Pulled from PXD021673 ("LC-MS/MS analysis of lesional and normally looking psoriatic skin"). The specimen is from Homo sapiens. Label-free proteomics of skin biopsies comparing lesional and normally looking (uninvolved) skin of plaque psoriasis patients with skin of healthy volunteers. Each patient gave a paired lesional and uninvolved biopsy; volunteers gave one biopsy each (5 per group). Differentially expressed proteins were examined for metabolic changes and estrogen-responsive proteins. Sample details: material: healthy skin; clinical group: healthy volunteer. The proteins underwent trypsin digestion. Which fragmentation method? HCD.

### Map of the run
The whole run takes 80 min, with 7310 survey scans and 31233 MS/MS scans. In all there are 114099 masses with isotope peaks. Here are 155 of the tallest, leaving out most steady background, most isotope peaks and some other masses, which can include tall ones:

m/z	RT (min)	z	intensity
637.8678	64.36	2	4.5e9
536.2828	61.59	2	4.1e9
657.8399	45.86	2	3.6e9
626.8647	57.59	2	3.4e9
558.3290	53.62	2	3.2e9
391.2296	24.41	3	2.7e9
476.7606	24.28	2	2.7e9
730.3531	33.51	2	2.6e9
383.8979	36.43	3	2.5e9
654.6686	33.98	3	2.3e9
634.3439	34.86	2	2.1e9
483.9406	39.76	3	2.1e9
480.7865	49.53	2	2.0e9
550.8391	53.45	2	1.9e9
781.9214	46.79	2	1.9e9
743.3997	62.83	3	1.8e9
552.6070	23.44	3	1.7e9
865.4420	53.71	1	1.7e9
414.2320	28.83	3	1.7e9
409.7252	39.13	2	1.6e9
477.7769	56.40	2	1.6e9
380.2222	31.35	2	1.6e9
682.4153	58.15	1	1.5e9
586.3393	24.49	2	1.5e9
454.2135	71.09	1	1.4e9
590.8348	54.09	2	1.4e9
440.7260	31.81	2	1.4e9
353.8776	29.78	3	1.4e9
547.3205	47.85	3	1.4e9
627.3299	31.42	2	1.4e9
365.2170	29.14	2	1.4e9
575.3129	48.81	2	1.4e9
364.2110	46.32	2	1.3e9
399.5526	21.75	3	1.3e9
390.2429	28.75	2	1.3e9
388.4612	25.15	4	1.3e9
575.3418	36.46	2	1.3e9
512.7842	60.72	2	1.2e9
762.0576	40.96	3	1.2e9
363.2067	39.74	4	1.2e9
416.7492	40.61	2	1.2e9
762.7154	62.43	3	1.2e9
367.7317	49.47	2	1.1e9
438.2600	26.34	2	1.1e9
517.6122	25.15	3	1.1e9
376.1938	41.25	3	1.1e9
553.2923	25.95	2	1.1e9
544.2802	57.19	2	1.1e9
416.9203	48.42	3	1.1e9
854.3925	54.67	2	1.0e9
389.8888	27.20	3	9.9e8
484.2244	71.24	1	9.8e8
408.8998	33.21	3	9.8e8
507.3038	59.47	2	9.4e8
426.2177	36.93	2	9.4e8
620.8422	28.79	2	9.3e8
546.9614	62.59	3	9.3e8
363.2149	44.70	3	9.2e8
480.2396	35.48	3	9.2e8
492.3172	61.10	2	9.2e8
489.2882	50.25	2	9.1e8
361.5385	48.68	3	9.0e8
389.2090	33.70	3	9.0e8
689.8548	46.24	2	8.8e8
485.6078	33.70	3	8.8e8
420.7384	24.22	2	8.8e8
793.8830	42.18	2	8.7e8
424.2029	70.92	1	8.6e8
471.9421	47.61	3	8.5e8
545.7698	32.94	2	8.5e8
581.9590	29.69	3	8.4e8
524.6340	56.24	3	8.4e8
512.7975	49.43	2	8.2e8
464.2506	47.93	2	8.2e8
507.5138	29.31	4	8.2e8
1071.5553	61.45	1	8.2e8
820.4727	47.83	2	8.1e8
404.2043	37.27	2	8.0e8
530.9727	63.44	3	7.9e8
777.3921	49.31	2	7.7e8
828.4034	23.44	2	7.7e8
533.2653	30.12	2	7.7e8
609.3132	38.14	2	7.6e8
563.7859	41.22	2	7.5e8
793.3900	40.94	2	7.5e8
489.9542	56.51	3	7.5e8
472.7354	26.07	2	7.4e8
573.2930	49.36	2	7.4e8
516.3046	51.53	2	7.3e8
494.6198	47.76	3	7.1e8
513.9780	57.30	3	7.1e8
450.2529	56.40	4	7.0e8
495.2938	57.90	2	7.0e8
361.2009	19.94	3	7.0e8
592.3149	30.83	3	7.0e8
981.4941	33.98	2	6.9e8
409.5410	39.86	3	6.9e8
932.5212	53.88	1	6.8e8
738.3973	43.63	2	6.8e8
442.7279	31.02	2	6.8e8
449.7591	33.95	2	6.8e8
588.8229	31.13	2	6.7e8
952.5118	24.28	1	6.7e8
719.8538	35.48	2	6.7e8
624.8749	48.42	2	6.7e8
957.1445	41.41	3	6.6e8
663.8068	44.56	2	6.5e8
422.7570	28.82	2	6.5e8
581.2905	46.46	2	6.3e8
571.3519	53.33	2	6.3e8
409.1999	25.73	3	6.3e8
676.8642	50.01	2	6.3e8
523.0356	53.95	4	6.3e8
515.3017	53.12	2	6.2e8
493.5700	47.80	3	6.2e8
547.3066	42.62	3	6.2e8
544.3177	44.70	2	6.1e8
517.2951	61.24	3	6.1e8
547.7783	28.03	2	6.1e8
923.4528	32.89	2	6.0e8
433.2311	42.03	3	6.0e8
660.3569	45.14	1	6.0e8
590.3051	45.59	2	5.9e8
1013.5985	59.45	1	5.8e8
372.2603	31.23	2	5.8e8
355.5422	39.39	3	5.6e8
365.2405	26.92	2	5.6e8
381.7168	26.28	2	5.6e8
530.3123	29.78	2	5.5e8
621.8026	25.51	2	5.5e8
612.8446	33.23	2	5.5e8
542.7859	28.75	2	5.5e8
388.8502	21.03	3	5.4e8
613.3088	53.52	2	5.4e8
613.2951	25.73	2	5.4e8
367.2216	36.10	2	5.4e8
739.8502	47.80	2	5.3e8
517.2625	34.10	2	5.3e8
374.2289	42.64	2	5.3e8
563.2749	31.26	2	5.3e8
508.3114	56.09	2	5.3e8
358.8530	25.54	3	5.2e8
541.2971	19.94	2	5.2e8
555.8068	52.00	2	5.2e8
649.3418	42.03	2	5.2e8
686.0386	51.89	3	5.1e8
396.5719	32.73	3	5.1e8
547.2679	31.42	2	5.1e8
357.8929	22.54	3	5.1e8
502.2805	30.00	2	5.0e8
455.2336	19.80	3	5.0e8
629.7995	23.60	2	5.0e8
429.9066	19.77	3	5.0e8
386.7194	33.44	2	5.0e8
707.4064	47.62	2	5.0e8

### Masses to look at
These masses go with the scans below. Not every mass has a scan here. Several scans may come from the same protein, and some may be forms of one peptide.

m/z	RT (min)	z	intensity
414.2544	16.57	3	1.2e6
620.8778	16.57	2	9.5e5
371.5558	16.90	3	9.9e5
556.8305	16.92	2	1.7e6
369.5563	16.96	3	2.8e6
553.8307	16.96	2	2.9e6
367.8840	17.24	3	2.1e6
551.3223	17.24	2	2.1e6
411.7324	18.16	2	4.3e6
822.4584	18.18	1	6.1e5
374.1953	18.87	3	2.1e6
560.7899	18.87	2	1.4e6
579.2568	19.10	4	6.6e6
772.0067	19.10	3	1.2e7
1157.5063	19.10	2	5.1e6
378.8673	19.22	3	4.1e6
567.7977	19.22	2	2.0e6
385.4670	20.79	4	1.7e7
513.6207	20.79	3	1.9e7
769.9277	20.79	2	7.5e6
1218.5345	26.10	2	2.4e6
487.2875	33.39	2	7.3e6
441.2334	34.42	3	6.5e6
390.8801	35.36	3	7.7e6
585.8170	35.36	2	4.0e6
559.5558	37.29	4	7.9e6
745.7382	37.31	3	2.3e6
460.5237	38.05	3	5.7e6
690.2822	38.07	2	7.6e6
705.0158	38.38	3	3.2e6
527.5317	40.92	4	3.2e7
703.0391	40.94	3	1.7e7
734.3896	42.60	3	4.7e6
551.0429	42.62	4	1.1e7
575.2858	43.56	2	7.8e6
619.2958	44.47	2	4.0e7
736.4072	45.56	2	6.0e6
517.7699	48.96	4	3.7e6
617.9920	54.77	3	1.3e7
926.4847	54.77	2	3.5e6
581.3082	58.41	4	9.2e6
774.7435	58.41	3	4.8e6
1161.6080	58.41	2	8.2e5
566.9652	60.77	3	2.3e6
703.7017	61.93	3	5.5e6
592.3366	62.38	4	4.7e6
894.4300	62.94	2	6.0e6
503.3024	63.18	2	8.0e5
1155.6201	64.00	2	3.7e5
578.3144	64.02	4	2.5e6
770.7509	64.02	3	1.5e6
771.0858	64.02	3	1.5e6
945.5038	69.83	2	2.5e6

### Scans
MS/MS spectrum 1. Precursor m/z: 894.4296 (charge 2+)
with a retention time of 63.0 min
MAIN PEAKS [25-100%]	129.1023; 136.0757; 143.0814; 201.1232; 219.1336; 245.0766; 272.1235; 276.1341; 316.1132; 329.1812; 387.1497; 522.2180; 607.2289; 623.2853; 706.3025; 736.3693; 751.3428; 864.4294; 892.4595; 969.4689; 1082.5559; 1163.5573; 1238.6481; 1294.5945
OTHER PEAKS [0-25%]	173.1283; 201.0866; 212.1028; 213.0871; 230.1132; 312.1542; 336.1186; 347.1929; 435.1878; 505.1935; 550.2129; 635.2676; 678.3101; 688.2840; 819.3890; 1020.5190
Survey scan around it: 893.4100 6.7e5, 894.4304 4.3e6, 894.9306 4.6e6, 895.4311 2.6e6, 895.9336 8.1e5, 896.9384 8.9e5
Fragment ions: 219.1336: y2, 347.1929: y3, 969.4689: y8, 1082.5559: y9, 1238.6481: y11, 143.0814: b2, 272.1235: b3, 387.1497: b4, 550.2129: b5, 607.2289: b6, 706.3025: b7, 819.3890: b8, 1163.5573: b11, 1294.5945: b12, 201.1232: y2-H2O, 329.1812: y3-H2O, 522.2180: a5, 678.3101: a7, 201.0866: internal AE, 212.1028: internal QT-H2O, 230.1132: internal QT, 245.0766: internal ED, 276.1341: internal FQ, 316.1132: internal AED, 336.1186: internal DYG, 435.1878: internal DYGV, 136.0757: immonium Y
Suggested sequence: AAEDYGVIKTDMFQTV
Match probability: 0.99

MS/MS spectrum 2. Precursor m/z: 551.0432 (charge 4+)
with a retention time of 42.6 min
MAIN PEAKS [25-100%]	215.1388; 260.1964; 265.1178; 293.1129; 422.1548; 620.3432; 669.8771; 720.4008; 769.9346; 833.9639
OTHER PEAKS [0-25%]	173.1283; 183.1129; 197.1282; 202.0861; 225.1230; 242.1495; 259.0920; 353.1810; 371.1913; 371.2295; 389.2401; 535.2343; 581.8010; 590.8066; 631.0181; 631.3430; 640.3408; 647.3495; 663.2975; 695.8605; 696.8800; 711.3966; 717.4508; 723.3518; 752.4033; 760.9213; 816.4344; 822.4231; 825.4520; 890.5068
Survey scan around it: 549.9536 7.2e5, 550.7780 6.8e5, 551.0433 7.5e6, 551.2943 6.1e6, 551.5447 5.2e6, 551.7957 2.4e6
Fragment ions: 260.1964: y2, 389.2401: y3, 717.4508: y6, 620.3432: y11++, 669.8771: y12++, 720.4008: y13++, 769.9346: y14++, 833.9639: y15++, 890.5068: y16++, 293.1129: b2, 422.1548: b3, 535.2343: b4, 663.2975: b5, 371.2295: y3-H2O, 711.3966: y13-H2O++, 825.4520: y15-NH3++, 265.1178: a2, 242.1495: internal LQ, 259.0920: internal EE, 353.1810: internal ELQ-H2O, 371.1913: internal ELQ
Suggested sequence: YEELQVTVGRHGDSLKEIK
Match probability: 0.99

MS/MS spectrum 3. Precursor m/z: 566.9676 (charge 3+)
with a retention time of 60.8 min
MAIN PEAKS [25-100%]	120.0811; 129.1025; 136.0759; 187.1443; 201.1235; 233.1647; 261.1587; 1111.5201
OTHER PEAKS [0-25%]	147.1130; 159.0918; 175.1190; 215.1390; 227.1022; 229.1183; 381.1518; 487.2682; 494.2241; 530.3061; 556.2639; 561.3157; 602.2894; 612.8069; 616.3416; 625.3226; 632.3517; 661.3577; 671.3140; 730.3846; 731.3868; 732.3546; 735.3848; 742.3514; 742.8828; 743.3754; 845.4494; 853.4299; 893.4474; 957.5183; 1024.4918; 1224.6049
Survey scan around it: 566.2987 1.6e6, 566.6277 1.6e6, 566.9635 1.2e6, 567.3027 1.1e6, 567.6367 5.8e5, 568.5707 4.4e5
Fragment ions: 175.1190: y1, 602.2894: y5, 730.3846: y6, 893.4474: y7, 1024.4918: y8, 1111.5201: y9, 556.2639: y9++, 1224.6049: y10, 612.8069: y10++, 742.8828: y12++, 215.1390: b2, 187.1443: a2, 201.1235: internal IS, 233.1647: internal IF-CO, 261.1587: internal IF, 494.2241: internal YKDS, 120.0811: immonium F, 136.0759: immonium Y
Suggested sequence: TIFIISMYKDSQPR
Match probability: 0.99

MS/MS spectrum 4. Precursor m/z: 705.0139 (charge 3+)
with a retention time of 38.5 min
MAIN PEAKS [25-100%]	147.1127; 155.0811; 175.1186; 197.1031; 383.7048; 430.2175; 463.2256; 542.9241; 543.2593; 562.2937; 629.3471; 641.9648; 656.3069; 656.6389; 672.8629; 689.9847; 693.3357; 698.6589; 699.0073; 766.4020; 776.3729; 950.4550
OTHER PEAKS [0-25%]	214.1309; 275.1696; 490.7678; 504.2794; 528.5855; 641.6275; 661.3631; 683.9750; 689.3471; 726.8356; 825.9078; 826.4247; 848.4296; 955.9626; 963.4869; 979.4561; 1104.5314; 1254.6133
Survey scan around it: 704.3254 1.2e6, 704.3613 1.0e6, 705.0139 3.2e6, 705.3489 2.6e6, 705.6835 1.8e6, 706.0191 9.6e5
Fragment ions: 175.1186: y1, 463.2256: y5, 562.2937: y6, 661.3631: y7, 963.4869: y11, 1254.6133: y14, 950.4550: y22++, 214.1309: b2, 430.2175: b10++, 726.8356: b17++, 776.3729: b18++, 825.9078: b19++, 197.1031: b2-NH3, 699.0073: parent-H2O+++
Suggested sequence: GRGGGGGGFRGFSSGSAVVSGGSR
Match probability: 0.90

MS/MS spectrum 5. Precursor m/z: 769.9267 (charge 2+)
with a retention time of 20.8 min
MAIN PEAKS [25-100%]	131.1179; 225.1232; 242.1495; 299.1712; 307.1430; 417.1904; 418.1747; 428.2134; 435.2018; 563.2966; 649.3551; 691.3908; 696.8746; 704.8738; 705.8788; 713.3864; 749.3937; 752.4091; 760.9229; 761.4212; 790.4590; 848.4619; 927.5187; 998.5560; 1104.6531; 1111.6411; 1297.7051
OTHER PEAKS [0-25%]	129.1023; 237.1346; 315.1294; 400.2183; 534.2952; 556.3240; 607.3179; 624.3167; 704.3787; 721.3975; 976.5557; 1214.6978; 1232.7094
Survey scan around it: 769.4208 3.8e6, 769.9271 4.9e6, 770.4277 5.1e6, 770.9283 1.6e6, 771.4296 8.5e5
Fragment ions: 307.1430: y2, 435.2018: y3, 563.2966: y4, 691.3908: y5, 790.4590: y6, 927.5187: y7, 998.5560: y8, 1111.6411: y9, 556.3240: y9++, 1297.7051: y11, 649.3551: y11++, 713.3864: y12++, 242.1495: b2, 299.1712: b3, 428.2134: b4, 749.3937: b7, 848.4619: b8, 976.5557: b9, 1104.6531: b10, 1232.7094: b11, 696.8746: b12++, 129.1023: y1-H2O, 417.1904: y3-H2O, 418.1747: y3-NH3, 704.3787: y12-H2O++, 704.8738: y12-NH3++, 225.1232: b2-NH3, 1214.6978: b11-H2O, 400.2183: a4, 721.3975: a7, 760.9229: parent-H2O++, 237.1346: internal HV, 315.1294: internal QGE, 761.4212: parent-H2O++ M+1
Suggested sequence: LQGEIAHVKKQC[Carbamidomethyl]K
Match probability: 0.99

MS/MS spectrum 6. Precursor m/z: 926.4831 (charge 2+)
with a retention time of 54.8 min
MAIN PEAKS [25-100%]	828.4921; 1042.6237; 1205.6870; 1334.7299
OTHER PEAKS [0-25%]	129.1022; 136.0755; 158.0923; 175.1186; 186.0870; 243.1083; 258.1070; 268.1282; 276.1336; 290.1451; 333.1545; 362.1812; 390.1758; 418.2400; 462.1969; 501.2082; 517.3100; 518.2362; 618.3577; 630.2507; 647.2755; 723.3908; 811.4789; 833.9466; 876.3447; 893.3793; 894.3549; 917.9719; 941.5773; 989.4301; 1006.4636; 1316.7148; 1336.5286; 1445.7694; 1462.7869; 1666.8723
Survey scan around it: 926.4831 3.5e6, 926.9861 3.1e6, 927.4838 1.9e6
Fragment ions: 175.1186: y1, 290.1451: y2, 418.2400: y3, 517.3100: y4, 618.3577: y5, 828.4921: y7, 941.5773: y8, 1042.6237: y9, 1205.6870: y10, 1334.7299: y11, 1462.7869: y12, 1666.8723: y14, 833.9466: y14++, 186.0870: b2, 243.1083: b3, 390.1758: b4, 518.2362: b5, 647.2755: b6, 1316.7148: y11-H2O, 1445.7694: y12-NH3, 723.3908: y12-NH3++, 501.2082: b5-NH3, 630.2507: b6-NH3, 893.3793: b8-H2O, 894.3549: b8-NH3, 1006.4636: b9-H2O, 158.0923: a2, 362.1812: a4, 917.9719: parent-NH3++, 258.1070: internal QE, 276.1336: internal FQ, 333.1545: internal GFQ, 462.1969: internal GFQE, 136.0755: immonium Y
Suggested sequence: NAGFQEYTIPITVKDR
Match probability: 0.99

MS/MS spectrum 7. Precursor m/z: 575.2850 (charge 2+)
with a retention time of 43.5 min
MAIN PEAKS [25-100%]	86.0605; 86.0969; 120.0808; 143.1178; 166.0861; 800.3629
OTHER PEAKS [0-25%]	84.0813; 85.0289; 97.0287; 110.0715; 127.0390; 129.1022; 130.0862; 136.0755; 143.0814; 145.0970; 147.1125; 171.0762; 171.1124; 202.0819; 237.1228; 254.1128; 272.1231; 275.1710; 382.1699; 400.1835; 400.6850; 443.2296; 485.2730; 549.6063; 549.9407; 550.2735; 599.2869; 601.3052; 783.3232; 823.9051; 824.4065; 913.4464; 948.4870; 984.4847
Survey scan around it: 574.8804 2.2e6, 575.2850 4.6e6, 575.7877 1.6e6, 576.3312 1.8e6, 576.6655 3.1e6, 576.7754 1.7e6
Fragment ions: none made
Suggested sequence: no peptide assigned

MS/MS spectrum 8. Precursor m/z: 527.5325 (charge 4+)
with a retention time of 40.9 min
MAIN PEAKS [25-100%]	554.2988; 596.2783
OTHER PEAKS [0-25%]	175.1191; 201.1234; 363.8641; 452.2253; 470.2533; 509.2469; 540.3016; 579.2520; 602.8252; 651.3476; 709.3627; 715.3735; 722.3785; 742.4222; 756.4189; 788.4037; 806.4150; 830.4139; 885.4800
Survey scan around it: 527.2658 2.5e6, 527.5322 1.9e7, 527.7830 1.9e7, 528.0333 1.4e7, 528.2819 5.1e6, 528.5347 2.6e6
Fragment ions: 175.1191: y1, 452.2253: y4, 509.2469: y5, 596.2783: y6, 709.3627: y7, 806.4150: y8, 470.2533: b8++, 554.2988: b10++, 602.8252: b11++, 651.3476: b12++, 756.4189: b14++, 579.2520: y6-NH3, 788.4037: y8-H2O, 201.1234: internal SL
Suggested sequence: REEAPSLRPAPPPISGGGYR
Match probability: 0.99

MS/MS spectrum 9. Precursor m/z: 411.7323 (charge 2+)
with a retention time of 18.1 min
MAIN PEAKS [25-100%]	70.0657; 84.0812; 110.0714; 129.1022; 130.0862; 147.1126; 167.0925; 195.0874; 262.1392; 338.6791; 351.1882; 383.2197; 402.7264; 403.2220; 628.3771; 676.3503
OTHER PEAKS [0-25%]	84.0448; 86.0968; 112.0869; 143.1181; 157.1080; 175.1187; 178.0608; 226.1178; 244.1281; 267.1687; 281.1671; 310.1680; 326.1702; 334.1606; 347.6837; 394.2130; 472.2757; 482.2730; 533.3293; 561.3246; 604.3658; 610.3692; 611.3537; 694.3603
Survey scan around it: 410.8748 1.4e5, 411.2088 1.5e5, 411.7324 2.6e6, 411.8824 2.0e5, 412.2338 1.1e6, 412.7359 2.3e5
Fragment ions: 147.1126: y1, 262.1392: y2, 472.2757: y4, 628.3771: y5, 383.2197: y6++, 195.0874: b2, 351.1882: b3, 561.3246: b5, 281.1671: b5++, 676.3503: b6, 338.6791: b6++, 129.1022: y1-H2O, 130.0862: y1-NH3, 244.1281: y2-H2O, 610.3692: y5-H2O, 611.3537: y5-NH3, 334.1606: b3-NH3, 167.0925: a2, 533.3293: a5, 402.7264: parent-H2O++, 403.2220: parent-NH3++, 326.1702: internal PLD, 482.2730: internal RPLD, 70.0657: immonium P, 84.0812: immonium K-NH3, 86.0968: immonium L/I, 110.0714: immonium H, 112.0869: immonium R-NH3
Suggested sequence: GHRPLDK
Match probability: 0.99

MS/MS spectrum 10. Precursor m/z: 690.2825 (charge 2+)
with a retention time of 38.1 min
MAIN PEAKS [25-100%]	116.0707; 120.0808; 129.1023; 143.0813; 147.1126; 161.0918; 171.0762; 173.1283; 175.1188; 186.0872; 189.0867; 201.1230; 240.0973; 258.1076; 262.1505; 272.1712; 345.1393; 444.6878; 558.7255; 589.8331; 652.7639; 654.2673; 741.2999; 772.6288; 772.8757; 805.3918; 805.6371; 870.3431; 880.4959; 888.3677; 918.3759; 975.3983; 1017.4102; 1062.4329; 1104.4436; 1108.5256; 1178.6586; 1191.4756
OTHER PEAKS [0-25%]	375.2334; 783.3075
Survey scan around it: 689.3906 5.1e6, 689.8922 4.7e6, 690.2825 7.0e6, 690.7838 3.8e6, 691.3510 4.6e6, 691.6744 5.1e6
Fragment ions: 175.1188: y1, 262.1505: y2, 375.2334: y3, 783.3075: y4, 870.3431: y5, 1017.4102: y6, 1104.4436: y7, 1191.4756: y8, 189.0867: b2, 171.0762: b2-H2O, 258.1076: b3-H2O, 345.1393: b4-H2O, 161.0918: a2, 173.1283: internal LS-CO, 201.1230: internal LS, 120.0808: immonium F
Suggested sequence: STSSFSC[Glutathione]LSR
Match probability: 0.90

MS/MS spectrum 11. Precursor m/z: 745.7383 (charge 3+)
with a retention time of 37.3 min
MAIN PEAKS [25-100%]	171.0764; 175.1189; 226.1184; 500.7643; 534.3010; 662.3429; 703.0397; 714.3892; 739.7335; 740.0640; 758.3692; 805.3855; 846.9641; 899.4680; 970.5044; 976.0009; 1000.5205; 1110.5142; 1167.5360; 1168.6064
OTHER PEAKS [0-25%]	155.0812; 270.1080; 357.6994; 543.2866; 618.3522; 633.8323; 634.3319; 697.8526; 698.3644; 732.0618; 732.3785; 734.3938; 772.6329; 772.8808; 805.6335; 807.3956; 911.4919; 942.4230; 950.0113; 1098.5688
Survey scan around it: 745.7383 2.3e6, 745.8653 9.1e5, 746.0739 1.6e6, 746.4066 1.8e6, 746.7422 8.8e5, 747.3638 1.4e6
Against scan 8, the neutral mass is about 128.09 Da heavier. The peaks in common include that scan's y1. Moved by the same mass, divided by the ion's charge: that scan's b8++ to 534.3010 (b9++ here), b10++ to 618.3522 (b11++ here).
Fragment ions: 175.1189: y1, 1000.5205: y10, 500.7643: y10++, 1168.6064: y12, 846.9641: y17++, 976.0009: y19++, 703.0397: y20+++, 543.2866: b4, 911.4919: b8, 534.3010: b9++, 618.3522: b11++, 739.7335: parent-H2O+++, 740.0640: parent-NH3+++
Suggested sequence: KREEAPSLRPAPPPISGGGYR
Match probability: 0.90

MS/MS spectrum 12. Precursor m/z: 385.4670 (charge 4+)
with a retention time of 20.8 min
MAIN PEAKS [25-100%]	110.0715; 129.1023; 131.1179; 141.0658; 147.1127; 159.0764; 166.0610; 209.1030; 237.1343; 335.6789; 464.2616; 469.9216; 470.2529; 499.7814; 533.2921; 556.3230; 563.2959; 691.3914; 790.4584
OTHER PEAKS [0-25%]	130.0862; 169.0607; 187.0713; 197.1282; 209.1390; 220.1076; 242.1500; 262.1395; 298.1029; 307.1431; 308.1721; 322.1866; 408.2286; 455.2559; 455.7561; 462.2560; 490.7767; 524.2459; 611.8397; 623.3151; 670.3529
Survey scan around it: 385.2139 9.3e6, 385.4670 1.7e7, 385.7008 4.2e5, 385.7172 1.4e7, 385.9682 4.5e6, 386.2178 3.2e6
The same neutral mass as scan 5, in a different charge state and at about the same time. Shared peaks include that scan's b2, y2, y4, y5, y6 and y9++.
Fragment ions: 147.1127: y1, 307.1431: y2, 563.2959: y4, 691.3914: y5, 790.4584: y6, 464.2616: y7++, 499.7814: y8++, 556.3230: y9++, 242.1500: b2, 129.1023: y1-H2O, 130.0862: y1-NH3, 611.8397: y10-H2O++, 308.1721: internal AHV, 322.1866: internal IAH, 110.0715: immonium H
Suggested sequence: LQGEIAHVKKQC[Carbamidomethyl]K
Match probability: 0.99

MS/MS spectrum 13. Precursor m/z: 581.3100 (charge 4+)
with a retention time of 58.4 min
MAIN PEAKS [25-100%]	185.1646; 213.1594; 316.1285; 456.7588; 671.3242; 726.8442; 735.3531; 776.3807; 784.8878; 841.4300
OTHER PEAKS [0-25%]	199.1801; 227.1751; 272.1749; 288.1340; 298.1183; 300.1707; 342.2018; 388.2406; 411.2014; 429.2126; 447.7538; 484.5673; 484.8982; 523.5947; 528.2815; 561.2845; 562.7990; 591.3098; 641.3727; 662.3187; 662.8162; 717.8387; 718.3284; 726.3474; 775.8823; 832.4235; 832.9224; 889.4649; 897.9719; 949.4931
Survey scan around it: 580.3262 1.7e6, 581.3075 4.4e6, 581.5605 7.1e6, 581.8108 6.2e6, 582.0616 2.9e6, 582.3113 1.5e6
Fragment ions: 388.2406: y3, 456.7588: y8++, 562.7990: y10++, 591.3098: y11++, 671.3242: y12++, 735.3531: y13++, 784.8878: y14++, 523.5947: y14+++, 841.4300: y15++, 561.2845: y15+++, 897.9719: y16++, 213.1594: b2, 342.2018: b3, 528.2815: b4, 447.7538: y8-H2O++, 662.3187: y12-H2O++, 662.8162: y12-NH3++, 726.3474: y13-H2O++, 726.8442: y13-NH3++, 775.8823: y14-H2O++, 776.3807: y14-NH3++, 832.4235: y15-H2O++, 832.9224: y15-NH3++, 889.4649: y16-NH3++, 185.1646: a2, 199.1801: internal II-CO, 227.1751: internal II, 272.1749: internal WI-CO, 288.1340: internal EW-CO, 298.1183: internal EW-H2O, 300.1707: internal WI, 316.1285: internal EW, 411.2014: internal EWI-H2O, 429.2126: internal EWI
Suggested sequence: LVEWIIVQC[Carbamidomethyl]GPDVGRPDRGR
Match probability: 0.99

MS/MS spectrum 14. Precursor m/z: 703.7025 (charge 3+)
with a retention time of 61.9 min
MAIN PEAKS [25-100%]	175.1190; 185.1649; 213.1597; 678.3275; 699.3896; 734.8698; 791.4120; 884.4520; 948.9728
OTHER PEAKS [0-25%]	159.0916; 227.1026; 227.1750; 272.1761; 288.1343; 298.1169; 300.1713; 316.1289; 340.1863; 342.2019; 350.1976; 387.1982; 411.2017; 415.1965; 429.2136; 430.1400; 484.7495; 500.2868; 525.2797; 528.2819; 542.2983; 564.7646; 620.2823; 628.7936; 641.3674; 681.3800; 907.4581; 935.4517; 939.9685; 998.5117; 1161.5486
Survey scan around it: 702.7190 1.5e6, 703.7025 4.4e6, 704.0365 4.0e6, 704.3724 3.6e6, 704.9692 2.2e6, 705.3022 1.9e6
Compared with scan 13, the neutral mass is about 213.13 Da lighter. Shared peaks include that scan's b2, b3 and b4. Shifted by that mass, divided by the ion's charge: scan 13's y3 to 175.1190 (y1 here), y8++ to 350.1976 (y6++ here), y11++ to 484.7495 (y9++ here), y12++ to 564.7646 (y10++ here), y13++ to 628.7936 (y11++ here).
Fragment ions: 175.1190: y1, 387.1982: y3, 699.3896: y6, 350.1976: y6++, 484.7495: y9++, 564.7646: y10++, 628.7936: y11++, 678.3275: y12++, 734.8698: y13++, 791.4120: y14++, 884.4520: y15++, 948.9728: y16++, 998.5117: y17++, 213.1597: b2, 342.2019: b3, 528.2819: b4, 641.3674: b5, 681.3800: y6-H2O, 620.2823: y11-NH3++, 939.9685: y16-H2O++, 185.1649: a2, 500.2868: a4, 227.1750: internal II, 272.1761: internal WI-CO, 288.1343: internal EW-CO, 298.1169: internal EW-H2O, 300.1713: internal WI, 316.1289: internal EW, 411.2017: internal EWI-H2O, 415.1965: internal VEW, 429.2136: internal EWI, 430.1400: internal C[Carbamidomethyl]GPD, 525.2797: internal PDVGR, 542.2983: internal EWII, 159.0916: immonium W
Suggested sequence: LVEWIIVQC[Carbamidomethyl]GPDVGRPDR
Match probability: 0.99

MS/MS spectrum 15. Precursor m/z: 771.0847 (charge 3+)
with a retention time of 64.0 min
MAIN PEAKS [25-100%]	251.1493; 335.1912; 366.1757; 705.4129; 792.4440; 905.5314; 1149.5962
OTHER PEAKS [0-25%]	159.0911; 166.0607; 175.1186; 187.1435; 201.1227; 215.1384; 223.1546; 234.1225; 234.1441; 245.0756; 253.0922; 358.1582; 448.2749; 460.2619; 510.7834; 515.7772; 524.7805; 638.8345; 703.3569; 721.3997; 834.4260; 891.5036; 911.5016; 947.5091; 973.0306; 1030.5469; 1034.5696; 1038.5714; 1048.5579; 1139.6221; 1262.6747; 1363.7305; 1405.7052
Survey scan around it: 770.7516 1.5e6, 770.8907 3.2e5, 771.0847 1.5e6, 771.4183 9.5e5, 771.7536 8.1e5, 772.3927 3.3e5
Fragment ions: 234.1441: y2, 335.1912: y3, 448.2749: y4, 705.4129: y7, 792.4440: y8, 905.5314: y9, 1034.5696: y10, 1149.5962: y11, 1262.6747: y12, 1363.7305: y13, 973.0306: y18++, 1030.5469: y19++, 251.1493: b2, 366.1757: b3, 834.4260: b7, 947.5091: b8, 1048.5579: b9, 524.7805: b9++, 638.8345: b11++, 1405.7052: b12, 703.3569: b12++, 515.7772: b9-H2O++, 223.1546: a2, 187.1435: internal IT-CO, 201.1227: internal IS, 215.1384: internal IT, 245.0756: internal DE, 253.0922: internal HD, 358.1582: internal IDE, 159.0911: immonium W
Suggested sequence: LHDPKGWITIDEISGSIITSK picked at isotope +1
Match probability: 0.99

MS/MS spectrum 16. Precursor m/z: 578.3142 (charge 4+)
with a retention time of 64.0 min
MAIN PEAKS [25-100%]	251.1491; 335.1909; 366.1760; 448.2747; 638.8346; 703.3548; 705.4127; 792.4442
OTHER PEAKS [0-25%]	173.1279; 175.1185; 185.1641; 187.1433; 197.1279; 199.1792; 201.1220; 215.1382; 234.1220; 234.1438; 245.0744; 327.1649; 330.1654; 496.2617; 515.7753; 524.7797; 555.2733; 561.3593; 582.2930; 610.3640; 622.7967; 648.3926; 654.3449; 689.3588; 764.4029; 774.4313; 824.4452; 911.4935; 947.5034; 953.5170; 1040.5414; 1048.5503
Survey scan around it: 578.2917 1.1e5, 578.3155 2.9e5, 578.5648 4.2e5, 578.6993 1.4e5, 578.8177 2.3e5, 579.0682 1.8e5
Fragment ions: 234.1438: y2, 335.1909: y3, 448.2747: y4, 561.3593: y5, 648.3926: y6, 705.4127: y7, 792.4442: y8, 251.1491: b2, 366.1760: b3, 947.5034: b8, 1048.5503: b9, 524.7797: b9++, 638.8346: b11++, 703.3548: b12++, 774.4313: y8-H2O, 515.7753: b9-H2O++, 173.1279: internal IS-CO, 187.1433: internal IT-CO, 197.1279: internal IT-H2O, 201.1220: internal IS, 215.1382: internal IT, 245.0744: internal DE, 330.1654: internal TID
Suggested sequence: LHDPKGWITIDEISGSIITSK
Match probability: 0.99

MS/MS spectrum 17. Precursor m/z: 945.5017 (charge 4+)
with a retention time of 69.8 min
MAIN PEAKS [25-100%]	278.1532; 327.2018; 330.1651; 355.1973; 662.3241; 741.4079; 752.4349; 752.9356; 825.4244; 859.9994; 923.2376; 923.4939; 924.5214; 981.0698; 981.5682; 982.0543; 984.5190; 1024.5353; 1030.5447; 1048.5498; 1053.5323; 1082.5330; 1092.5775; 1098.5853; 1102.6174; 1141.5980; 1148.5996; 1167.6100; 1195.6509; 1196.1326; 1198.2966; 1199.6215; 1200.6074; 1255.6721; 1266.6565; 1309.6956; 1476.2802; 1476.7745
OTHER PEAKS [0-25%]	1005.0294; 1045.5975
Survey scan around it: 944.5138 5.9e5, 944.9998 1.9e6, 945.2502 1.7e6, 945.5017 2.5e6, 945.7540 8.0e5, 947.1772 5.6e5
Fragment ions: 278.1532: y2, 1005.0294: y16++, 1048.5498: y17++, 1255.6721: y21++, 1476.2802: y26++, 984.5190: y26+++, 355.1973: b4, 825.4244: b8, 1266.6565: b13, 327.2018: a4, 1476.7745: y26++ M+1
Suggested sequence: SPGLFSVHPSTGVITTVSHYLDREVVDKYSLIMK picked at isotope +3
Match probability: 0.60

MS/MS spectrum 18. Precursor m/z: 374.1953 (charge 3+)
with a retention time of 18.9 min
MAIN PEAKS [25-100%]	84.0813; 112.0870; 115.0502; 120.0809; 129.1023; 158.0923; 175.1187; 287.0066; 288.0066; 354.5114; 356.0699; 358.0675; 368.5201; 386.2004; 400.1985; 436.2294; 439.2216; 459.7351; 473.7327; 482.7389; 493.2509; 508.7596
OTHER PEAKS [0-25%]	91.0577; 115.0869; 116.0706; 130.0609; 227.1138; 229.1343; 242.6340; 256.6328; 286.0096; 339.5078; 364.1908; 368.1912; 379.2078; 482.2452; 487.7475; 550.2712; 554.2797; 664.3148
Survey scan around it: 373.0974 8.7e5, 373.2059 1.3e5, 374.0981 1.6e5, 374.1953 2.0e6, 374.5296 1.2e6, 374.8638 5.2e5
Fragment ions: 175.1187: y1, 379.2078: y3, 436.2294: y4, 493.2509: y5, 550.2712: y6, 664.3148: y8, 439.2216: y10++, 229.1343: b4++, 400.1985: b10++, 473.7327: b11++, 158.0923: y1-NH3, 508.7596: y11-NH3++, 227.1138: b2-NH3, 554.2797: b6-NH3, 368.1912: parent-H2O+++, 368.5201: parent-NH3+++, 115.0502: internal GG, 112.0870: immonium R-NH3, 120.0809: immonium F
Suggested sequence: SRGRGGGGGGFR
Match probability: 0.99

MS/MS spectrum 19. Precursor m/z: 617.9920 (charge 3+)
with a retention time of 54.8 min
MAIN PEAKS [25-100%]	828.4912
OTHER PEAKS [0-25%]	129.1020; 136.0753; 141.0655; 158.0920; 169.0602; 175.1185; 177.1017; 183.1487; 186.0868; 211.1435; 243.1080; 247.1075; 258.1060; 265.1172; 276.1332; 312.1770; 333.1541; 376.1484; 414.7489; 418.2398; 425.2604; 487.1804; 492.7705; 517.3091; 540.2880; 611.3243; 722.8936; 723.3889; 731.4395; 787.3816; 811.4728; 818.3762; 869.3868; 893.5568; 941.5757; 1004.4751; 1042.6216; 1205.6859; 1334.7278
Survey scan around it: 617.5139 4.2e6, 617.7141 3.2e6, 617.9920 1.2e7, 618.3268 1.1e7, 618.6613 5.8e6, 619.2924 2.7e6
The same neutral mass as scan 6, in a different charge state and at about the same time. The peaks in common include scan 6's y1, y3, y4, y7, y8, y9, y10 and y11.
Fragment ions: 175.1185: y1, 418.2398: y3, 517.3091: y4, 731.4395: y6, 828.4912: y7, 414.7489: y7++, 941.5757: y8, 1042.6216: y9, 1205.6859: y10, 1334.7278: y11, 186.0868: b2, 243.1080: b3, 811.4728: y7-NH3, 722.8936: y12-H2O++, 723.3889: y12-NH3++, 169.0602: b2-NH3, 158.0920: a2, 183.1487: internal IP-CO, 211.1435: internal IP, 247.1075: internal YT-H2O, 258.1060: internal QE, 265.1172: internal YT, 276.1332: internal FQ, 333.1541: internal GFQ, 136.0753: immonium Y
Suggested sequence: NAGFQEYTIPITVKDR
Match probability: 0.99

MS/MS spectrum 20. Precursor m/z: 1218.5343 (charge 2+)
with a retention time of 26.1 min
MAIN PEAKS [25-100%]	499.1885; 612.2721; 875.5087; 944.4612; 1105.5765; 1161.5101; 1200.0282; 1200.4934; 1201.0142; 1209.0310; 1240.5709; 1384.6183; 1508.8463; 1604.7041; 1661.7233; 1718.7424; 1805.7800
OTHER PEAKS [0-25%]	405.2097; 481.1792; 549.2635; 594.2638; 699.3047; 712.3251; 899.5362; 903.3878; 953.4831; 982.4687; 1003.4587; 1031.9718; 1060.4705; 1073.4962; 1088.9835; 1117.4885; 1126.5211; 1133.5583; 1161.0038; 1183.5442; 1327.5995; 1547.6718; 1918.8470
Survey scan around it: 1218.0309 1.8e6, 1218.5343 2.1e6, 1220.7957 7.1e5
Fragment ions: 405.2097: y5, 549.2635: y7, 712.3251: y8, 982.4687: y11, 1126.5211: y13, 1183.5442: y14, 1240.5709: y15, 1327.5995: y16, 1384.6183: y17, 1547.6718: y18, 1604.7041: y19, 1661.7233: y20, 1718.7424: y21, 1805.7800: y22, 903.3878: y22++, 1918.8470: y23, 1003.4587: y24++, 1031.9718: y25++, 1060.4705: y26++, 1088.9835: y27++, 1117.4885: y28++, 1161.0038: y29++, 499.1885: b8-H2O, 612.2721: b9-H2O, 699.3047: b10-H2O, 1209.0310: parent-H2O++, 1161.5101: y29++ M+1
Suggested sequence: GGSGGGGSISGGGYGSGGGSGGRYGSGGGSK picked at isotope +1
Match probability: 0.99

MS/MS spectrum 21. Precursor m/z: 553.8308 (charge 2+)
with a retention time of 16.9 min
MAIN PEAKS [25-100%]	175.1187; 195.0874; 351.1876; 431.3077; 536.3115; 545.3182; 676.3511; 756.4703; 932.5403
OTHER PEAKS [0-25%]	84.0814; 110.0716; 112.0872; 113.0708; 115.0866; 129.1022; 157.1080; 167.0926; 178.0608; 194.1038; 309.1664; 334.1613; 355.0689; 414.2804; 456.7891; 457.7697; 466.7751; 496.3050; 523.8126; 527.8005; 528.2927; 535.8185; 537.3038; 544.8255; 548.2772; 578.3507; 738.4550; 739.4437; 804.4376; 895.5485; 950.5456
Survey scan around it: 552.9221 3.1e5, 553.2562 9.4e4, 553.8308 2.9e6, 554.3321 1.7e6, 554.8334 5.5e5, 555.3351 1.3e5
Against scan 9, this peptide measures about 284.20 Da heavier. Shared peaks include that scan's b2, b3 and b6. Shifted by that mass: that scan's y1 to 431.3077 (y3 here), y4 to 756.4703 (y6 here).
Fragment ions: 175.1187: y1, 431.3077: y3, 756.4703: y6, 456.7891: y7++, 195.0874: b2, 351.1876: b3, 676.3511: b6, 804.4376: b7, 932.5403: b8, 466.7751: b8++, 157.1080: y1-H2O, 414.2804: y3-NH3, 738.4550: y6-H2O, 739.4437: y6-NH3, 895.5485: y7-NH3, 334.1613: b3-NH3, 457.7697: b8-H2O++, 167.0926: a2, 544.8255: parent-H2O++, 545.3182: parent-NH3++, 84.0814: immonium K-NH3, 110.0716: immonium H, 112.0872: immonium R-NH3
Suggested sequence: GHRPLDKKR
Match probability: 0.99

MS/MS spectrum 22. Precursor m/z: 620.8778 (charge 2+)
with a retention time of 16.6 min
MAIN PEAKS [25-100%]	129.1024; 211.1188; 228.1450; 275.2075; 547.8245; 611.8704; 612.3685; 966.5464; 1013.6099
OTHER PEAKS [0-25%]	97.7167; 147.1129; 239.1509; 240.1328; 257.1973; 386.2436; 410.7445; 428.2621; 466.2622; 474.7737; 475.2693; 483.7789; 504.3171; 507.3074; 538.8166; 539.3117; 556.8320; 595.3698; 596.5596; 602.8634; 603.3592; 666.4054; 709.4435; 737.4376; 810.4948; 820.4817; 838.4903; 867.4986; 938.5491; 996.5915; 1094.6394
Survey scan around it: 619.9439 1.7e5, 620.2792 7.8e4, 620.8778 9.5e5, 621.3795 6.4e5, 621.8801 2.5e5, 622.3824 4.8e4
Fragment ions: 147.1129: y1, 275.2075: y2, 504.3171: y4, 1013.6099: y10, 507.3074: y10++, 228.1450: b2, 595.3698: b6, 666.4054: b7, 737.4376: b8, 838.4903: b9, 966.5464: b10, 483.7789: b10++, 1094.6394: b11, 547.8245: b11++, 129.1024: y1-H2O, 257.1973: y2-H2O, 386.2436: y3-NH3, 996.5915: y10-NH3, 211.1188: b2-NH3, 820.4817: b9-H2O, 410.7445: b9-H2O++, 474.7737: b10-H2O++, 475.2693: b10-NH3++, 538.8166: b11-H2O++, 539.3117: b11-NH3++, 709.4435: a8, 810.4948: a9, 938.5491: a10, 611.8704: parent-H2O++, 612.3685: parent-NH3++
Suggested sequence: ARPAKAAATQKK
Match probability: 0.99

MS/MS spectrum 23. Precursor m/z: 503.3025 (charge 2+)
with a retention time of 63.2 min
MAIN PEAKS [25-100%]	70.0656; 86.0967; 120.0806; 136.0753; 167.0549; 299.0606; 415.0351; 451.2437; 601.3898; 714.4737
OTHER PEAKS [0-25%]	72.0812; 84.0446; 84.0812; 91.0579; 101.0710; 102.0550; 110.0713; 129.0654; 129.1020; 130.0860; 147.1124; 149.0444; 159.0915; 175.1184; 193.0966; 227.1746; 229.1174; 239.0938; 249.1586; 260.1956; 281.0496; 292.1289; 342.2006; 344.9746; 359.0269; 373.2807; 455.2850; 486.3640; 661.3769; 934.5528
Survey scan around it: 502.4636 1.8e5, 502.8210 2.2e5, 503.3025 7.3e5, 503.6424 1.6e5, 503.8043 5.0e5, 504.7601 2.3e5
Fragment ions: 147.1124: y1, 260.1956: y2, 373.2807: y3, 486.3640: y4, 714.4737: y6, 292.1289: b2, 129.1020: y1-H2O, 130.0860: y1-NH3, 101.0710: a1, 342.2006: internal VEL, 455.2850: internal VELL, 72.0812: immonium V, 84.0446: immonium E-H2O, 84.0812: immonium K-NH3, 86.0967: immonium L/I, 102.0550: immonium E, 136.0753: immonium Y
Suggested sequence: QYVELLIK
Match probability: 0.98

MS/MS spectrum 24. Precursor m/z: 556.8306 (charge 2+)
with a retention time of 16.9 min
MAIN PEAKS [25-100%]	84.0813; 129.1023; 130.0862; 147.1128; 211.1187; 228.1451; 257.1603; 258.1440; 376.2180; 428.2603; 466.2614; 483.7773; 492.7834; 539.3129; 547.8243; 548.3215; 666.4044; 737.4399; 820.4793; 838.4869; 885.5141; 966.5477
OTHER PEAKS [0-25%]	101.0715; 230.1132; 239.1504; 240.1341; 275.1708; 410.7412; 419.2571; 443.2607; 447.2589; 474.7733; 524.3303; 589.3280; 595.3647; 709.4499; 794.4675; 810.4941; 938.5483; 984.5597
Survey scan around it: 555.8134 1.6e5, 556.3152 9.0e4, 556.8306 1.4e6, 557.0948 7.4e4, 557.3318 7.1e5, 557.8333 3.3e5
Compared with scan 22, the neutral mass is about 128.09 Da lighter. Shared peaks include scan 22's b2, b6, b7, b8, b9, b10, b10++ and y1. Shifted by that mass, divided by the ion's charge: that scan's y4 to 376.2180 (y3 here), y10 to 885.5141 (y9 here), y10++ to 443.2607 (y9++ here).
Fragment ions: 147.1128: y1, 275.1708: y2, 376.2180: y3, 447.2589: y4, 589.3280: y6, 885.5141: y9, 443.2607: y9++, 228.1451: b2, 524.3303: b5, 595.3647: b6, 666.4044: b7, 737.4399: b8, 838.4869: b9, 966.5477: b10, 483.7773: b10++, 129.1023: y1-H2O, 130.0862: y1-NH3, 257.1603: y2-H2O, 258.1440: y2-NH3, 211.1187: b2-NH3, 820.4793: b9-H2O, 410.7412: b9-H2O++, 474.7733: b10-H2O++, 709.4499: a8, 810.4941: a9, 938.5483: a10, 547.8243: parent-H2O++, 548.3215: parent-NH3++, 230.1132: internal TQ, 84.0813: immonium K-NH3, 101.0715: immonium Q
Suggested sequence: ARPAKAAATQK
Match probability: 0.99

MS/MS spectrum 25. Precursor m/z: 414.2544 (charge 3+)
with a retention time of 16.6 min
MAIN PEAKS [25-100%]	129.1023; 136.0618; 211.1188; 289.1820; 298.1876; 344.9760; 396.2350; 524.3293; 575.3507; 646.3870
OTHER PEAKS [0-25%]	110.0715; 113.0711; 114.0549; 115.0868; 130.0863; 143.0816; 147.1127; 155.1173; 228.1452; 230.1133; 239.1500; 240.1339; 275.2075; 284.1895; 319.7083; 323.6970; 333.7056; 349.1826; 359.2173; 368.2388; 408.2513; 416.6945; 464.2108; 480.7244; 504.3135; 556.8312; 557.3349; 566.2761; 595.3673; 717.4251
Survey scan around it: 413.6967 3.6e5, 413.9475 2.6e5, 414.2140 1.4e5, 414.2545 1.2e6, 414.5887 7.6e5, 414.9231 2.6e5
Same neutral mass as scan 22, in a different charge state and at about the same time. The peaks in common include that scan's b2, b6, y1, y2 and y4.
Fragment ions: 147.1127: y1, 275.2075: y2, 504.3135: y4, 575.3507: y5, 646.3870: y6, 323.6970: y6++, 717.4251: y7, 359.2173: y7++, 228.1452: b2, 396.2350: b4, 524.3293: b5, 595.3673: b6, 298.1876: b6++, 333.7056: b7++, 129.1023: y1-H2O, 130.0863: y1-NH3, 557.3349: y5-H2O, 211.1188: b2-NH3, 289.1820: b6-H2O++, 368.2388: a4, 408.2513: parent-H2O+++, 115.0868: internal AA-CO, 143.0816: internal AA, 230.1133: internal TQ
Suggested sequence: ARPAKAAATQKK
Match probability: 0.99

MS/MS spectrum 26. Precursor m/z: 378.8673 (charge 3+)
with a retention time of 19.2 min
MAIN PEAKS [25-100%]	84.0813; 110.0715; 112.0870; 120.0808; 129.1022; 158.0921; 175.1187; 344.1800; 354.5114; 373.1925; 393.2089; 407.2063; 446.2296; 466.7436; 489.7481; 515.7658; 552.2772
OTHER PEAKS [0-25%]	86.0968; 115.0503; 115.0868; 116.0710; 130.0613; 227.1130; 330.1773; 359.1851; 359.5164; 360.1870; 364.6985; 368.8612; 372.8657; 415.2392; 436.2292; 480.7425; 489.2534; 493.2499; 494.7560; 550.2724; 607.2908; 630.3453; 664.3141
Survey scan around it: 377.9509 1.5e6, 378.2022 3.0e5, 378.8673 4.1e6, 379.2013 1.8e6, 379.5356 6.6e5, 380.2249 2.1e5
Relative to scan 18, the neutral mass is about 14.02 Da heavier. Recurring here: that scan's y1, y4, y5, y6 and y8. Moved by the same mass, divided by the ion's charge: scan 18's b10++ to 407.2063, b11++ to 480.7425, y10++ to 446.2296.
Fragment ions: 175.1187: y1, 436.2292: y4, 493.2499: y5, 550.2724: y6, 607.2908: y7, 664.3141: y8, 446.2296: y10++, 407.2063: b10++, 480.7425: b11++, 158.0921: y1-NH3, 515.7658: y11-NH3++, 227.1130: b2-NH3, 372.8657: parent-H2O+++, 373.1925: parent-NH3+++, 115.0503: internal GG, 112.0870: immonium R-NH3, 120.0808: immonium F
Suggested sequence: SRGR[Methyl]GGGGGGFR
Match probability: 0.90

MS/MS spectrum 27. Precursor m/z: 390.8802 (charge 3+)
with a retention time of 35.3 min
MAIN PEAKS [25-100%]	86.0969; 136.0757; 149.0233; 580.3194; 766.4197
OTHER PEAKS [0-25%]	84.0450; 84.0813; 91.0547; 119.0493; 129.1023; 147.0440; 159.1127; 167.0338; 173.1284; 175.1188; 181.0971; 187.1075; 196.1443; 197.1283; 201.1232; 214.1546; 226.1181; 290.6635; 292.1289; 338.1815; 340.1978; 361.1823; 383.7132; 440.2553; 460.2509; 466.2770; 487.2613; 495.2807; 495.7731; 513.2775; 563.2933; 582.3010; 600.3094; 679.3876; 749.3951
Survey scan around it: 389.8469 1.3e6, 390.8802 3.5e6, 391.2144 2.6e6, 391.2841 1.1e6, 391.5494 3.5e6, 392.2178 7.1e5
Fragment ions: 175.1188: y1, 338.1815: y2, 466.2770: y3, 580.3194: y4, 290.6635: y4++, 679.3876: y5, 340.1978: y5++, 766.4197: y6, 383.7132: y6++, 440.2553: y7++, 292.1289: b2, 563.2933: y4-NH3, 749.3951: y6-NH3, 495.2807: y8-H2O++, 495.7731: y8-NH3++, 159.1127: internal SV-CO, 173.1284: internal IS-CO, 187.1075: internal SV, 201.1232: internal IS, 84.0450: immonium Q-NH3, 84.0813: immonium K-NH3, 86.0969: immonium L/I, 136.0757: immonium Y
Suggested sequence: YQISVNKYR
Match probability: 0.99
Probably co-isolated: RQLDSIVGER, charge 3, m/z 391.55; its peaks: 361.1823: y3, 460.2509: y4, 513.2775: b4, 600.3094: b5

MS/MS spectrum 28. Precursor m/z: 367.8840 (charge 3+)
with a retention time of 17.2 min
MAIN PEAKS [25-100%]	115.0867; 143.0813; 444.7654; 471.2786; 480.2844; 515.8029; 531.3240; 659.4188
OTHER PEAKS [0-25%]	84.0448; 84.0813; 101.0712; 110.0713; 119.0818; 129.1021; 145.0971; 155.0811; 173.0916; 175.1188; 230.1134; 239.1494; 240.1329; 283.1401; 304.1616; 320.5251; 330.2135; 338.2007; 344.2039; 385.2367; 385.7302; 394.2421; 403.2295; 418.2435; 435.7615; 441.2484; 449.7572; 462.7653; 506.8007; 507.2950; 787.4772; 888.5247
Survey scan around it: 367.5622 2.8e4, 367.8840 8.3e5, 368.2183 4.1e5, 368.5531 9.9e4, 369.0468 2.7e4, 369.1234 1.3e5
Fragment ions: 175.1188: y1, 304.1616: y2, 403.2295: y3, 531.3240: y4, 659.4188: y5, 330.2135: y5++, 787.4772: y6, 394.2421: y6++, 888.5247: y7, 444.7654: y7++, 480.2844: y8++, 320.5251: y8+++, 515.8029: y9++, 344.2039: y9+++, 143.0813: b2, 385.2367: y6-H2O++, 385.7302: y6-NH3++, 435.7615: y7-H2O++, 471.2786: y8-H2O++, 506.8007: y9-H2O++, 507.2950: y9-NH3++, 115.0867: a2, 145.0971: internal AT-CO, 155.0811: internal AT-H2O, 173.0916: internal AT, 230.1134: internal TQ, 84.0448: immonium E-H2O, 84.0813: immonium K-NH3, 101.0712: immonium Q
Suggested sequence: AAATQKKVER
Match probability: 0.99

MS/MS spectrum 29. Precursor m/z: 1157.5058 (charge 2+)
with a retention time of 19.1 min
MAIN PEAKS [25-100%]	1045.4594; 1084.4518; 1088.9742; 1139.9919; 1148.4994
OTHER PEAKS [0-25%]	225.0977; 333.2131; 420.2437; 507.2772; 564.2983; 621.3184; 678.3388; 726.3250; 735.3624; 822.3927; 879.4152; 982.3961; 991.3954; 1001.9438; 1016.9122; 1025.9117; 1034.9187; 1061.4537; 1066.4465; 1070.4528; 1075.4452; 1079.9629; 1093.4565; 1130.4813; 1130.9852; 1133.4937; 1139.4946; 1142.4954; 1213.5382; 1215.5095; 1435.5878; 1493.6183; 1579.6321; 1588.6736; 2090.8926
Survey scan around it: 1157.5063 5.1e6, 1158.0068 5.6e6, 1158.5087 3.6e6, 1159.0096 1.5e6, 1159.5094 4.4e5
Fragment ions: 333.2131: y3, 420.2437: y4, 507.2772: y5, 564.2983: y6, 621.3184: y7, 678.3388: y8, 735.3624: y9, 822.3927: y10, 879.4152: y11, 1213.5382: y15, 1588.6736: y20, 1001.9438: y25++, 1045.4594: y26++, 1088.9742: y27++, 225.0977: b2, 726.3250: b8, 1215.5095: b15, 1435.5878: b17, 1579.6321: b19, 991.3954: b25++, 1034.9187: b26++, 1084.4518: b27++, 1139.4946: y14-NH3, 1079.9629: y27-H2O++, 982.3961: b25-H2O++, 1025.9117: b26-H2O++, 1075.4452: b27-H2O++, 1148.4994: parent-H2O++
Suggested sequence: HSSGGGSRGGSSSGGGYGSGGGGSSSVK
Match probability: 0.99

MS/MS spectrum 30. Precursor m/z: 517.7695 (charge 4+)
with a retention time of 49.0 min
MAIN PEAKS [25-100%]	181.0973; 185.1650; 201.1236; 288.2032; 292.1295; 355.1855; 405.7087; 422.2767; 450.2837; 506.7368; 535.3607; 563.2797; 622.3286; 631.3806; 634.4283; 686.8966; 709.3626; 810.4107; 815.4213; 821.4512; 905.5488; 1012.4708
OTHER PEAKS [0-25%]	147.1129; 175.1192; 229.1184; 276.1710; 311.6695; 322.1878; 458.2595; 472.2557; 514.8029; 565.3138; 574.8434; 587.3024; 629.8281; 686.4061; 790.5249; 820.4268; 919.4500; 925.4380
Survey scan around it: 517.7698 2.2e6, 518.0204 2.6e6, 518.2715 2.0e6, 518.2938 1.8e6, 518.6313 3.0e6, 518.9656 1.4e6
Fragment ions: none made
Suggested sequence: unassigned

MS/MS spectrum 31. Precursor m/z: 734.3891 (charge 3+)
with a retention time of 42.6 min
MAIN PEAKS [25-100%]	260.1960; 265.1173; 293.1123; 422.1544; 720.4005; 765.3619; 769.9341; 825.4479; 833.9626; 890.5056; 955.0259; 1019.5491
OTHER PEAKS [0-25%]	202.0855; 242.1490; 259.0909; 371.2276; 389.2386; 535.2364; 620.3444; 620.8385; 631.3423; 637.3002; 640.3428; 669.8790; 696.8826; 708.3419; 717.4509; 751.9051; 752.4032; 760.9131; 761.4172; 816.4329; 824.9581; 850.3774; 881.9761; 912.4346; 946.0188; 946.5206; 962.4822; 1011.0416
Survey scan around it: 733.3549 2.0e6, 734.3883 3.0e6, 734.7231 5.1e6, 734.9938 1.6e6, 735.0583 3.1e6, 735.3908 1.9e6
Same neutral mass as scan 2, at another charge and at about the same time. The peaks in common include that scan's y3, y6, y11++, y12++, y13++, y14++, y15++ and y16++.
Fragment ions: 260.1960: y2, 389.2386: y3, 717.4509: y6, 620.3444: y11++, 669.8790: y12++, 720.4005: y13++, 769.9341: y14++, 833.9626: y15++, 890.5056: y16++, 955.0259: y17++, 1019.5491: y18++, 293.1123: b2, 422.1544: b3, 535.2364: b4, 962.4822: b8, 371.2276: y3-H2O, 761.4172: y14-NH3++, 824.9581: y15-H2O++, 825.4479: y15-NH3++, 946.0188: y17-H2O++, 946.5206: y17-NH3++, 1011.0416: y18-NH3++, 265.1173: a2, 242.1490: internal LQ, 259.0909: internal EE
Suggested sequence: YEELQVTVGRHGDSLKEIK
Match probability: 0.99

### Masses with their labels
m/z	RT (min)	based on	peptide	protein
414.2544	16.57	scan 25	ARPAKAAATQKK	FGB
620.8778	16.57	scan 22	ARPAKAAATQKK	FGB
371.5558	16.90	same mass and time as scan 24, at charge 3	ARPAKAAATQK	FGB
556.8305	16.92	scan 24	ARPAKAAATQK	FGB
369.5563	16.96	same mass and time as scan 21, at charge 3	GHRPLDKKR	FGB
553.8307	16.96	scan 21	GHRPLDKKR	FGB
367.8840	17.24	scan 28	AAATQKKVER	FGB
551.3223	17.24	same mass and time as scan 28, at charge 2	AAATQKKVER	FGB
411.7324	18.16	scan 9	GHRPLDK	FGB
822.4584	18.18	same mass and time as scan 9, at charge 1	GHRPLDK	FGB
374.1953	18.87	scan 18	SRGRGGGGGGFR	KRT2 (or a close relative)
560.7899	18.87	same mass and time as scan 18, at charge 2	SRGRGGGGGGFR	KRT2 (or a close relative)
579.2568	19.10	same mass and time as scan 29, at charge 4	HSSGGGSRGGSSSGGGYGSGGGGSSSVK	KRT2 (or a close relative)
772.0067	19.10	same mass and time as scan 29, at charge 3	HSSGGGSRGGSSSGGGYGSGGGGSSSVK	KRT2 (or a close relative)
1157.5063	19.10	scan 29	HSSGGGSRGGSSSGGGYGSGGGGSSSVK	KRT2 (or a close relative)
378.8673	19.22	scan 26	SRGR[Methyl]GGGGGGFR	KRT2 (or a close relative)
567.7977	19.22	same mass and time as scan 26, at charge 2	SRGR[Methyl]GGGGGGFR	KRT2 (or a close relative)
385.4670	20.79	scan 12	LQGEIAHVKKQC[Carbamidomethyl]K	KRT2 (or a close relative)
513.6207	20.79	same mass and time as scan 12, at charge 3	LQGEIAHVKKQC[Carbamidomethyl]K	KRT2 (or a close relative)
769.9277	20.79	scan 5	LQGEIAHVKKQC[Carbamidomethyl]K	KRT2 (or a close relative)
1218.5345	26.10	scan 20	GGSGGGGSISGGGYGSGGGSGGRYGSGGGSK picked at isotope +1	KRT2 (or a close relative)
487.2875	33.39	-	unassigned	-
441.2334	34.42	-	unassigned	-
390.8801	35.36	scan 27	YQISVNKYR	FGB
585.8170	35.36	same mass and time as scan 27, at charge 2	YQISVNKYR	FGB
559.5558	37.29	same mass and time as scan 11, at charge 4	KREEAPSLRPAPPPISGGGYR	FGB
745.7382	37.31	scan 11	KREEAPSLRPAPPPISGGGYR	FGB
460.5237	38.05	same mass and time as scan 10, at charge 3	STSSFSC[Glutathione]LSR	KRT2 (or a close relative)
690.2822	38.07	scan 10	STSSFSC[Glutathione]LSR	KRT2 (or a close relative)
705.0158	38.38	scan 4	GRGGGGGGFRGFSSGSAVVSGGSR	KRT2 (or a close relative)
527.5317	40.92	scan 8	REEAPSLRPAPPPISGGGYR	FGB
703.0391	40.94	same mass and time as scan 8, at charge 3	REEAPSLRPAPPPISGGGYR	FGB
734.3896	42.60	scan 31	YEELQVTVGRHGDSLKEIK	KRT2 (or a close relative)
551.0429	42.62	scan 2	YEELQVTVGRHGDSLKEIK	KRT2 (or a close relative)
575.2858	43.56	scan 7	unassigned	-
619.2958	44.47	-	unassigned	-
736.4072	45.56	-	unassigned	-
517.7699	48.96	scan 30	unassigned	-
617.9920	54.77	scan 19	NAGFQEYTIPITVKDR	DSC3
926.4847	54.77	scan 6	NAGFQEYTIPITVKDR	DSC3
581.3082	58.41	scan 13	LVEWIIVQC[Carbamidomethyl]GPDVGRPDRGR	TAGLN
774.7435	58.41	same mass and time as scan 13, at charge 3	LVEWIIVQC[Carbamidomethyl]GPDVGRPDRGR	TAGLN
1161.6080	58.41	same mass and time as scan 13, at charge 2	LVEWIIVQC[Carbamidomethyl]GPDVGRPDRGR	TAGLN
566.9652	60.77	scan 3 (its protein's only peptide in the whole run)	TIFIISMYKDSQPR	IL18 (rests on one peptide)
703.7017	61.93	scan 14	LVEWIIVQC[Carbamidomethyl]GPDVGRPDR	TAGLN
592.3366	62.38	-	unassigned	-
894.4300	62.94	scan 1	AAEDYGVIKTDMFQTV	TAGLN
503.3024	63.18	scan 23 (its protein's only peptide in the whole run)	QYVELLIK	RNF144A (rests on one peptide)
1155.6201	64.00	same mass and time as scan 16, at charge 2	LHDPKGWITIDEISGSIITSK	DSC3
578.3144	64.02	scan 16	LHDPKGWITIDEISGSIITSK	DSC3
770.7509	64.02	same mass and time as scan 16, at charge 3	LHDPKGWITIDEISGSIITSK	DSC3
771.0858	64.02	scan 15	LHDPKGWITIDEISGSIITSK picked at isotope +1	DSC3
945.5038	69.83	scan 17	SPGLFSVHPSTGVITTVSHYLDREVVDKYSLIMK picked at isotope +3 (uncertain)	DSC3, if the peptide is right

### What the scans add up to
- Scans 1, 13 and 14: 3 peptides of Transgelin (TAGLN, Q01995). These scans cover residues 30-49 and 100-115 of its 201 residues.
- Scans 2, 4, 5, 10, 12, 18, 20, 26, 29 and 31: 7 peptides of Keratin, type II cytoskeletal 2 epidermal (KRT2, P35908). These scans cover residues 9-34, 36-45, 375-393, 406-418, 550-580 and 596-623 of its 639 residues.
- Scans 6, 15, 16 and 19: 2 peptides of Desmocollin-3 (DSC3, Q14574). These scans cover residues 511-531 and 640-655 of its 896 residues. Scan 17 may belong here too.
- Scans 8, 9, 11, 21, 22, 24, 25, 27 and 28: 8 peptides of Fibrinogen beta chain (FGB, P02675). These scans cover residues 45-87 and 368-376 of its 491 residues.